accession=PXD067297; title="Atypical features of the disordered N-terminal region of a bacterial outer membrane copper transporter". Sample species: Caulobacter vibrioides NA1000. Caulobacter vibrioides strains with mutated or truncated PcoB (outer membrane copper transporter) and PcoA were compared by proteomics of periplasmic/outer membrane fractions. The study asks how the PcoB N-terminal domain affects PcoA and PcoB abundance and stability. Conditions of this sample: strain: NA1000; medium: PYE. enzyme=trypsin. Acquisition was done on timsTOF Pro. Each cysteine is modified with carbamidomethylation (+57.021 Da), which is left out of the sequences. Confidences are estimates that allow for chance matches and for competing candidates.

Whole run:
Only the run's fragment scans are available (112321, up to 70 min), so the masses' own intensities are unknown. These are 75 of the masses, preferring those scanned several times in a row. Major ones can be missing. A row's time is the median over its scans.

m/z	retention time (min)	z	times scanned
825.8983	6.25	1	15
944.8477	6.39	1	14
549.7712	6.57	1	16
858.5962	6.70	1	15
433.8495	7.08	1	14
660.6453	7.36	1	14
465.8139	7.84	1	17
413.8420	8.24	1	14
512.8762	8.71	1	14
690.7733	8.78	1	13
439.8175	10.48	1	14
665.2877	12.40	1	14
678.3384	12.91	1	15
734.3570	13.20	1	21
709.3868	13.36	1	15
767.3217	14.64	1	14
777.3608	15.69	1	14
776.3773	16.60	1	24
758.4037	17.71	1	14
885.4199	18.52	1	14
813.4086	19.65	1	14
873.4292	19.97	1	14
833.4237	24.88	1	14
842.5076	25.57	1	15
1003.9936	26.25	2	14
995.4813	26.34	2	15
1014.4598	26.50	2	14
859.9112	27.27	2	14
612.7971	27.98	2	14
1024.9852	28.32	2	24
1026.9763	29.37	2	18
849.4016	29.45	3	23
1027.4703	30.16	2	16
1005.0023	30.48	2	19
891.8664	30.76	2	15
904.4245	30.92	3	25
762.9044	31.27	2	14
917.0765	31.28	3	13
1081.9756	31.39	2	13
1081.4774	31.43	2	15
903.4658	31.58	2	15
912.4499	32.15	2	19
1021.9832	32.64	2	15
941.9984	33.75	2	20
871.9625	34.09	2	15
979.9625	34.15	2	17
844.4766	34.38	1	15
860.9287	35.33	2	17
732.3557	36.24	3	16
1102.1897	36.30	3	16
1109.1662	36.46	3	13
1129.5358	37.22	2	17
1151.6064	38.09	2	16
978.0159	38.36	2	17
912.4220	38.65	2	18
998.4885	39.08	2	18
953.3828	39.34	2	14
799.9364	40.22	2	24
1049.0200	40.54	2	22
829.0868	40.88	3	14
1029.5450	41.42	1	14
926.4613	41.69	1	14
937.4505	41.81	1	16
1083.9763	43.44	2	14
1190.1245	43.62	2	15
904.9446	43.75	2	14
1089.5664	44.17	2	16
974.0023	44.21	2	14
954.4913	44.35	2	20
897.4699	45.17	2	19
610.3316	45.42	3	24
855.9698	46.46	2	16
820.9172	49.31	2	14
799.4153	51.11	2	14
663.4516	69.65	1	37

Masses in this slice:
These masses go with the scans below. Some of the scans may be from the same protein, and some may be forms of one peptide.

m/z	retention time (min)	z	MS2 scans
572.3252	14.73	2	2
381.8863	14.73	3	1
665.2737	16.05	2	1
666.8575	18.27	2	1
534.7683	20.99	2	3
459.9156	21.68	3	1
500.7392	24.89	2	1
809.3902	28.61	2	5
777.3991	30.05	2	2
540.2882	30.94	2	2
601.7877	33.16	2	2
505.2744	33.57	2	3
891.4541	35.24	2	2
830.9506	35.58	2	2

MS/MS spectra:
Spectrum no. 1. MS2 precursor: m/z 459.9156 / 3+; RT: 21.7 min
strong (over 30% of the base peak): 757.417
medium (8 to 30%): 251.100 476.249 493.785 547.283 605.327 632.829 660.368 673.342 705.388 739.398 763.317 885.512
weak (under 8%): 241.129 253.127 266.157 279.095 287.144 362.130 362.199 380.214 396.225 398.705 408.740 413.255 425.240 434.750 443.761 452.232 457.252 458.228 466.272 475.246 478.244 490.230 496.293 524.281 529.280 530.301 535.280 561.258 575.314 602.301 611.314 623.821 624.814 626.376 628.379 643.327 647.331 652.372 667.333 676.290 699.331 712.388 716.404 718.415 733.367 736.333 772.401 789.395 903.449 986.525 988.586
Putative peptide: LDYTKPLANQSK
Estimated probability: 99%
From: TonB-dependent receptor (CCNA_00858, A0A0H3C6P3)
Matched peaks: internal DY-CO = 251.10; internal DY = 279.10; y3 = 362.20; internal PLAN = 396.23; y8-NH3²⁺ = 434.75; y4-H2O = 458.23; y4 = 476.25; y9²⁺ = 493.79; internal PLANQ = 524.28; y5-H2O = 529.28; y5 = 547.28; y10²⁺ = 575.31; internal PLANQS = 611.31; y11-H2O²⁺ = 623.82; y11²⁺ = 632.83; y6 = 660.37; y7-H2O = 739.40; y7 = 757.42; y8 = 885.51

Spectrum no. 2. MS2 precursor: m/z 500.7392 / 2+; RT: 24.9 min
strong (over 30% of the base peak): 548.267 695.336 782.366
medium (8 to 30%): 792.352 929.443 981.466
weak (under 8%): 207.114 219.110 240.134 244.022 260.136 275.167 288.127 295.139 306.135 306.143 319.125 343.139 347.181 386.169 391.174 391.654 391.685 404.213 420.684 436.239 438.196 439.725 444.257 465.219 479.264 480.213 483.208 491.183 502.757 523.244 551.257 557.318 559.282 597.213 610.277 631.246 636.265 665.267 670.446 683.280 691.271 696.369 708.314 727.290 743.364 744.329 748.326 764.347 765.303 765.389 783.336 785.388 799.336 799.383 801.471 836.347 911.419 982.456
Putative peptide: AFSFGSEQK
Estimated probability: 99%
From: TonB-dependent receptor (CCNA_00858, A0A0H3C6P3)
Matched peaks: b2 = 219.11; y2 = 275.17; b3 = 306.14; y7²⁺ = 391.69; y3 = 404.21; y8²⁺ = 465.22; y5 = 548.27; y6 = 695.34; y7-H2O = 764.35; y7 = 782.37; b8-H2O = 836.35; y8-H2O = 911.42; y8 = 929.44

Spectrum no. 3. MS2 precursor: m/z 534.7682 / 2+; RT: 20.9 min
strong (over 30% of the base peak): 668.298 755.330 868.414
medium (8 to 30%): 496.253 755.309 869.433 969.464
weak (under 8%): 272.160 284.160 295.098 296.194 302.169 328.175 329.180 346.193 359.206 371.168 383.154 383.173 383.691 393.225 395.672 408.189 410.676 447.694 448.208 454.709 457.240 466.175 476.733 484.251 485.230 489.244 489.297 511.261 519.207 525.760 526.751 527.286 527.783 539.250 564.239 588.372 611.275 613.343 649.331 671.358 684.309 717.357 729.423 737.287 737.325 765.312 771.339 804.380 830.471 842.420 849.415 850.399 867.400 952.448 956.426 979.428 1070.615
Putative peptide: VTLSGDASYR
Estimated probability: 99%
From: TonB-dependent receptor (CCNA_00858, A0A0H3C6P3)
Matched peaks: internal TLS-H2O = 284.16; b3-H2O = 296.19; internal TLS = 302.17; y3-NH3 = 408.19; y9²⁺ = 485.23; y4 = 496.25; precursor-H2O²⁺ = 525.76; y5 = 611.28; y6 = 668.30; y7-H2O = 737.33; y7 = 755.33; y8-H2O = 850.40; y8 = 868.41; y9-NH3 = 952.45; y9 = 969.46

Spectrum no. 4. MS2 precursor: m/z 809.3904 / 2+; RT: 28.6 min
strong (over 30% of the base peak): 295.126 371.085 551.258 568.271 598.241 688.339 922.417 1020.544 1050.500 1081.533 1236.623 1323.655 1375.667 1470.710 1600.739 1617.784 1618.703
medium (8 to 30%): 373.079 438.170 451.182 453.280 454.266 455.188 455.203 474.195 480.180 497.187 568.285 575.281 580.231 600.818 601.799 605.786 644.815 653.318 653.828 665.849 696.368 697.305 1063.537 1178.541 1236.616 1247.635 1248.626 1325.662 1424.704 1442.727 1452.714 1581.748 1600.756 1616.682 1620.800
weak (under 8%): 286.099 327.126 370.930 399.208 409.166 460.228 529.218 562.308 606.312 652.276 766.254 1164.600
Putative peptide: AGNPDLKPQVTDSFE
Estimated probability: 99%
From: TonB-dependent receptor (CCNA_00858, A0A0H3C6P3)
Matched peaks: y2 = 295.13; internal TDSF = 451.18; internal KPQV = 453.28; internal PDLK = 454.27; b5 = 455.19; y4 = 497.19; b6 = 568.27; y5-H2O = 580.23; y5 = 598.24; b13-H2O²⁺ = 653.32; y12²⁺ = 688.34; b7 = 696.37; y6 = 697.31; y8 = 922.42; b10 = 1020.54; y9 = 1050.50; b12 = 1236.62; b13 = 1323.66; y12 = 1375.67; a14 = 1442.73; b14-H2O = 1452.71; b14 = 1470.71

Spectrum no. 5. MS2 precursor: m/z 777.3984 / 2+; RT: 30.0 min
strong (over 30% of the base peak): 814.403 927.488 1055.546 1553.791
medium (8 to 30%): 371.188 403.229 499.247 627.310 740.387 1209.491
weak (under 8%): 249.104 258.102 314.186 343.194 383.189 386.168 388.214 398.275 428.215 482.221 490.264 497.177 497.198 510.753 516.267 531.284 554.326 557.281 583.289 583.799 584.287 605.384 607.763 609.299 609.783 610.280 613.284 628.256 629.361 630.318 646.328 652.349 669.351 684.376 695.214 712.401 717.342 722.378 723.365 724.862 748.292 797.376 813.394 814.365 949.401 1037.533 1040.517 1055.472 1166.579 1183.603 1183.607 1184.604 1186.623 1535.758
Putative peptide: ADALQQLPADQIDR
Estimated probability: 99%
From: TonB-dependent receptor (CCNA_00858, A0A0H3C6P3)
Matched peaks: a4 = 343.19; b4 = 371.19; y3 = 403.23; internal DALQ = 428.22; b5-NH3 = 482.22; b5 = 499.25; y4 = 531.28; y10-NH3²⁺ = 583.80; b6-H2O = 609.30; b6-NH3 = 610.28; b6 = 627.31; y5 = 646.33; y12²⁺ = 684.38; a7 = 712.40; y6 = 717.34; b7-H2O = 722.38; b7-NH3 = 723.37; b7 = 740.39; y7-NH3 = 797.38; y7 = 814.40; y8 = 927.49; y9-H2O = 1037.53; y9 = 1055.55; y10-NH3 = 1166.58; y10 = 1183.61; y10 iso1 = 1184.60; precursor = 1553.79

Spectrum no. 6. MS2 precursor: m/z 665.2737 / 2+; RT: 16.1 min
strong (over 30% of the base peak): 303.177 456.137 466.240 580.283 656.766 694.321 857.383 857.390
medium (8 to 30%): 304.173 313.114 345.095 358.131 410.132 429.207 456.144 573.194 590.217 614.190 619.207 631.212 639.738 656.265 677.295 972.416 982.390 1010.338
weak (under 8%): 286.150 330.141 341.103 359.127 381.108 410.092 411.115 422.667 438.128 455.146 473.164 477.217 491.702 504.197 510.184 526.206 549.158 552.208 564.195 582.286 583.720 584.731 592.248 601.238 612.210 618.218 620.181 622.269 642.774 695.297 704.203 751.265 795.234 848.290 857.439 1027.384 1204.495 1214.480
Putative peptide: GADNDYNNYGAR
Estimated probability: 99%
From: TonB-dependent receptor (CCNA_00858, A0A0H3C6P3)
Matched peaks: y3-NH3 = 286.15; y3 = 303.18; a4 = 330.14; b4-NH3 = 341.10; b4 = 358.13; y7²⁺ = 429.21; b5-H2O = 455.15; b5-NH3 = 456.14; y4 = 466.24; b5 = 473.16; y5 = 580.28; y10-H2O²⁺ = 592.25; y10²⁺ = 601.24; b6-H2O = 618.22; b6-NH3 = 619.21; precursor-H2O²⁺ = 656.27; precursor-NH3²⁺ = 656.77; y6-NH3 = 677.30; y6 = 694.32; y7 = 857.39; y8 = 972.42; b9-NH3 = 1010.34; b9 = 1027.38

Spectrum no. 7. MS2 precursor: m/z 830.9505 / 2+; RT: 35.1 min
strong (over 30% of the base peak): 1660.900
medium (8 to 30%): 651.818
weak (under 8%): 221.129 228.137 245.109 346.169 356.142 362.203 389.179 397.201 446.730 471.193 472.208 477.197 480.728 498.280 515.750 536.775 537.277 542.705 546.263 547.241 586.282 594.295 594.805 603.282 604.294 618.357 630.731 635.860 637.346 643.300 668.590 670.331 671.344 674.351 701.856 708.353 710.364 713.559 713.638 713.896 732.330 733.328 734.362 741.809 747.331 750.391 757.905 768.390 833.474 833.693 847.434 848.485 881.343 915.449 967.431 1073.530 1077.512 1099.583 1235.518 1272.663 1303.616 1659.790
Putative peptide: AYRPDGSGGVINLITK
Estimated probability: 70%
From: TonB-dependent receptor (CCNA_00858, A0A0H3C6P3), if the peptide is right
Matched peaks: b10-NH3²⁺ = 472.21; b10²⁺ = 480.73; b11²⁺ = 537.28; b12²⁺ = 594.30; b5 = 603.28; y13²⁺ = 635.86; y14²⁺ = 713.90; b7 = 747.33; b15²⁺ = 757.91; b11 = 1073.53; precursor = 1660.90

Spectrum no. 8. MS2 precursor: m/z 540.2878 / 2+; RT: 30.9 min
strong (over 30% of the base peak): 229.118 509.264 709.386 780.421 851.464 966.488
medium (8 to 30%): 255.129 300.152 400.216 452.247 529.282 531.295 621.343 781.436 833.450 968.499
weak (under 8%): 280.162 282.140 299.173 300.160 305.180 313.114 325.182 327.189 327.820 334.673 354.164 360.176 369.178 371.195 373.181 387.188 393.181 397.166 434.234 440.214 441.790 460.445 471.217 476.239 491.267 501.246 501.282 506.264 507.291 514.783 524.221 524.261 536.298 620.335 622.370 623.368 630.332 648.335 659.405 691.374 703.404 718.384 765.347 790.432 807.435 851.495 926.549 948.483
Putative peptide: IDAASLGFTGK
Estimated probability: 99%
From: TonB-dependent receptor (CCNA_00858, A0A0H3C6P3)
Matched peaks: b2 = 229.12; b3-H2O = 282.14; b3 = 300.15; y3 = 305.18; b4 = 371.20; y4-H2O = 434.23; b5-H2O = 440.21; y4 = 452.25; y5-H2O = 491.27; y5 = 509.26; precursor-H2O²⁺ = 531.30; y7-H2O = 691.37; y7 = 709.39; y8 = 780.42; y9-H2O = 833.45; y9 = 851.46; y10-H2O = 948.48; y10 = 966.49

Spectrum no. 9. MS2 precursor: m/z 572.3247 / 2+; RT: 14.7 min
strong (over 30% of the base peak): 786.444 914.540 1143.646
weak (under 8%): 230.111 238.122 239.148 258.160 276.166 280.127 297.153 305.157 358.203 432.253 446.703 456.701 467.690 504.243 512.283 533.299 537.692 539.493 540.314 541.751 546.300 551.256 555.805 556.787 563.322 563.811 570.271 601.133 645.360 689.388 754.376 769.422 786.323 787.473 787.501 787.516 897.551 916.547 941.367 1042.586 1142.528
Putative peptide: TQKPGVTGTVR
Estimated probability: 99%
From: TonB-dependent receptor (CCNA_00858, A0A0H3C6P3)
Matched peaks: b2 = 230.11; b3 = 358.20; y4 = 432.25; b5 = 512.28; y5 = 533.30; precursor-H2O²⁺ = 563.32; precursor-NH3²⁺ = 563.81; y7 = 689.39; b8 = 769.42; y8 = 786.44; y9 = 914.54; y10 = 1042.59; precursor = 1143.65

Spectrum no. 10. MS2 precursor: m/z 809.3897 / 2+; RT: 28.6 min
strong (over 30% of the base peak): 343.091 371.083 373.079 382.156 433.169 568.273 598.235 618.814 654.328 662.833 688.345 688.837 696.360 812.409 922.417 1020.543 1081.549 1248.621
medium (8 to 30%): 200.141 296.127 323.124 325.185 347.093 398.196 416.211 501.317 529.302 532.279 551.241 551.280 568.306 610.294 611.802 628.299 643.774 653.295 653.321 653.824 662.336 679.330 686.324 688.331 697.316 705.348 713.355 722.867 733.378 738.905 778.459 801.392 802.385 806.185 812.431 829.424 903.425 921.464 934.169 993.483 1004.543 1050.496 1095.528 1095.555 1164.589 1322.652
Same precursor as scan 4 and at about the same time. Shared peaks include scan 4's b6, b7, b10, y5, y6, y8, y9 and y12²⁺.
Putative peptide: AGNPDLKPQVTDSFE
Estimated probability: 99%
From: TonB-dependent receptor (CCNA_00858, A0A0H3C6P3)
Matched peaks: internal PQV = 325.19; y3 = 382.16; b6-NH3 = 551.24; b6 = 568.27; y5 = 598.24; b12-NH3²⁺ = 610.29; b12²⁺ = 618.81; b13-H2O²⁺ = 653.32; b13-NH3²⁺ = 653.82; b13²⁺ = 662.34; b7-NH3 = 679.33; y12²⁺ = 688.35; b7 = 696.36; y6 = 697.32; b9 = 921.46; y8 = 922.42; b10 = 1020.54; y9 = 1050.50

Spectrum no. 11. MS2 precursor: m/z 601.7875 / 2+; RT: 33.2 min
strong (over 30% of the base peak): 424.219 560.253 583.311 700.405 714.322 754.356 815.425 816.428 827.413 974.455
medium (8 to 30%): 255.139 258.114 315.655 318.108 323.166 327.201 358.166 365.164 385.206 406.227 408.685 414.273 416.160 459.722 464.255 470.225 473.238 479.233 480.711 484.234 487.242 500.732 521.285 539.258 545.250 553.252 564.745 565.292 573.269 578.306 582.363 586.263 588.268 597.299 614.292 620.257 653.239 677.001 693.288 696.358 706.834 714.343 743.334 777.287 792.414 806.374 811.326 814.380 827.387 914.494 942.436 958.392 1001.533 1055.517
Putative peptide: DLPTGVCAQIE
Estimated probability: 99%
From: Aldo-keto reductase family protein (CCNA_02590, A0A0H3C9H2)
Matched peaks: b5 = 484.23; b6-H2O = 565.29; b6 = 583.31; b7 = 743.33; b8 = 814.38; b9 = 942.44; y9 = 974.46; b10 = 1055.52

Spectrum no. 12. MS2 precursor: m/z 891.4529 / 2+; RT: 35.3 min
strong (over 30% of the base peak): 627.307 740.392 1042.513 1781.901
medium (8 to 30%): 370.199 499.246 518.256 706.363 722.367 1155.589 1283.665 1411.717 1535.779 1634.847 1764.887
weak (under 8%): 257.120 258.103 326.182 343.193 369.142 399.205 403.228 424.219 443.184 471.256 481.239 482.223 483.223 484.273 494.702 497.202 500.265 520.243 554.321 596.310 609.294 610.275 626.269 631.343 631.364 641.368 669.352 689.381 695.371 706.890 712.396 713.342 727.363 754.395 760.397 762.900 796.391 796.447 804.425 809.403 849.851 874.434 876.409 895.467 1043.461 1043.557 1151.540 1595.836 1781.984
Against scan 5, the neutral mass is about 228.11 Da heavier. The peaks in common include scan 5's b5, b6 and b7. Shifted by that mass: that scan's y3 to 631.34 (y5 here), y5 to 874.43 (y7 here), y7 to 1042.51 (y9 here), y8 to 1155.59 (y10 here), y9 to 1283.67 (y11 here).
Putative peptide: ADALQQLPADQIDRVE
Estimated probability: 99%
From: TonB-dependent receptor (CCNA_00858, A0A0H3C6P3)
Matched peaks: b3 = 258.10; y3 = 403.23; a5 = 471.26; b5-H2O = 481.24; b5-NH3 = 482.22; b5 = 499.25; y4 = 518.26; b6-H2O = 609.29; b6-NH3 = 610.28; b6 = 627.31; y5 = 631.34; y12²⁺ = 706.36; a7 = 712.40; b7 = 740.39; y13-NH3²⁺ = 754.40; y13²⁺ = 762.90; b15-NH3²⁺ = 809.40; y7 = 874.43; y9 = 1042.51; y10 = 1155.59; y11 = 1283.67; y12 = 1411.72; b14 = 1535.78; y14 = 1595.84; b15 = 1634.85; precursor = 1781.90

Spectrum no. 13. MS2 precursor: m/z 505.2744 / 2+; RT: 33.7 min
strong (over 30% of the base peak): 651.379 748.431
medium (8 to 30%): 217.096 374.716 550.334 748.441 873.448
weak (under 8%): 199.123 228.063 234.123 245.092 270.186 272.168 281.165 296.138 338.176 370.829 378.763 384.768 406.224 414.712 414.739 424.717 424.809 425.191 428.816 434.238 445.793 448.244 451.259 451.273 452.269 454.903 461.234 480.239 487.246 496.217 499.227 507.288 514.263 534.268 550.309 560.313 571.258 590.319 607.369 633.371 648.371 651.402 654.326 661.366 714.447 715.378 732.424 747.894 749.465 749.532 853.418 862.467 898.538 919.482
Putative peptide: FNPTVYIR
Estimated probability: 99%
From: Organic solvent resistance transport system permease (CCNA_03809, A0A0H3CEF2)
Matched peaks: a2 = 234.12; b2-NH3 = 245.09; y6²⁺ = 374.72; y3-NH3 = 434.24; y3 = 451.27; internal PTVY = 461.23; y4 = 550.33; y5-H2O = 633.37; y5 = 651.38; y6 = 748.43; y7 = 862.47

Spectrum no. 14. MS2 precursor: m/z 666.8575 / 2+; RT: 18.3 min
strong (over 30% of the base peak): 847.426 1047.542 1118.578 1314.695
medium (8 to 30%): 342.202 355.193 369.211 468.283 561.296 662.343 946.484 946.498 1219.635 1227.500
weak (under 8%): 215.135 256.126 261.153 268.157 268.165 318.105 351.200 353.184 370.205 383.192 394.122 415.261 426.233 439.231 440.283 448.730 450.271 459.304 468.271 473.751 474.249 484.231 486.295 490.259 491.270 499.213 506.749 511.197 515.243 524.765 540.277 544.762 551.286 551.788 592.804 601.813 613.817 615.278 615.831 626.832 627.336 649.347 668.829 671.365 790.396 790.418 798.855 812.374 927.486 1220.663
Putative peptide: ITATVGQTATGANK
Estimated probability: 99%
From: Methyl-accepting chemotaxis protein (CCNA_02940, A0A0H3CDH7)
Matched peaks: y2 = 261.15; b3-H2O = 268.17; b4-H2O = 369.21; b5-H2O = 468.28; y10²⁺ = 473.75; b5 = 486.30; y5 = 490.26; y12-NH3²⁺ = 551.29; y12-NH3²⁺ iso1 = 551.79; y6 = 561.30; y13-NH3²⁺ = 601.81; y7 = 662.34; b7 = 671.37; y8 = 790.40; y9 = 847.43; b10-NH3 = 927.49; y10 = 946.50; y11 = 1047.54; y12 = 1118.58; y13 = 1219.64

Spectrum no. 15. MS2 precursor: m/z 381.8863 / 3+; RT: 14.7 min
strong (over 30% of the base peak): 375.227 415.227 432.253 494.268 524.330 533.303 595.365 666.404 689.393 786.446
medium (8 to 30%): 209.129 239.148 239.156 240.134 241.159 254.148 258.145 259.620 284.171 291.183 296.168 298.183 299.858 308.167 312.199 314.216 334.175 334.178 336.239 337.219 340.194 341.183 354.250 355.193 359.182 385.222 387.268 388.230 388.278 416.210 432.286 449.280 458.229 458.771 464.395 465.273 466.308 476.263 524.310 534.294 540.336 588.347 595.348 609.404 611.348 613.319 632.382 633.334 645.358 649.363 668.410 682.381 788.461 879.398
The same neutral mass as scan 9, in a different charge state and at about the same time. Recurring here: that scan's y4, y5, y7 and y8.
Putative peptide: TQKPGVTGTVR
Estimated probability: 99%
From: TonB-dependent receptor (CCNA_00858, A0A0H3C6P3)
Matched peaks: internal GVT-H2O = 240.13; internal PGV = 254.15; internal GVT = 258.15; b3-H2O = 340.19; b3-NH3 = 341.18; y4-NH3 = 415.23; y4 = 432.25; b10-H2O²⁺ = 476.26; b5-H2O = 494.27; y5 = 533.30; b6 = 611.35; y6 = 632.38; y7 = 689.39; y8 = 786.45

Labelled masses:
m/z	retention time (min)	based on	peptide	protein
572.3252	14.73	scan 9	TQKPGVTGTVR	TonB-dependent receptor (A0A0H3C6P3)
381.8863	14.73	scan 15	TQKPGVTGTVR	TonB-dependent receptor (A0A0H3C6P3)
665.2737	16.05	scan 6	GADNDYNNYGAR	TonB-dependent receptor (A0A0H3C6P3)
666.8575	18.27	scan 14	ITATVGQTATGANK	Methyl-accepting chemotaxis protein (A0A0H3CDH7)
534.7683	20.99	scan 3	VTLSGDASYR	TonB-dependent receptor (A0A0H3C6P3)
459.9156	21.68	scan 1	LDYTKPLANQSK	TonB-dependent receptor (A0A0H3C6P3)
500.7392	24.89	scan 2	AFSFGSEQK	TonB-dependent receptor (A0A0H3C6P3)
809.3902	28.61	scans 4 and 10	AGNPDLKPQVTDSFE	TonB-dependent receptor (A0A0H3C6P3)
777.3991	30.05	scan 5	ADALQQLPADQIDR	TonB-dependent receptor (A0A0H3C6P3)
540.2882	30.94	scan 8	IDAASLGFTGK	TonB-dependent receptor (A0A0H3C6P3)
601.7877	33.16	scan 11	DLPTGVCAQIE	Aldo-keto reductase family protein (A0A0H3C9H2)
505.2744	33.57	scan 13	FNPTVYIR	Organic solvent resistance transport system permease (A0A0H3CEF2)
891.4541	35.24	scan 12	ADALQQLPADQIDRVE	TonB-dependent receptor (A0A0H3C6P3)
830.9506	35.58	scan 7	AYRPDGSGGVINLITK (uncertain)	TonB-dependent receptor (A0A0H3C6P3), if the peptide is right

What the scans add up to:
- Scans 1, 2, 3, 4, 5, 6, 8, 9, 10, 12 and 15: 9 peptides of TonB-dependent receptor (CCNA_00858, A0A0H3C6P3). These scans cover residues 129-144, 169-179, 201-210, 357-365, 371-382, 391-402, 516-530 and 607-617 of its 737 residues. Scan 7 may belong here too.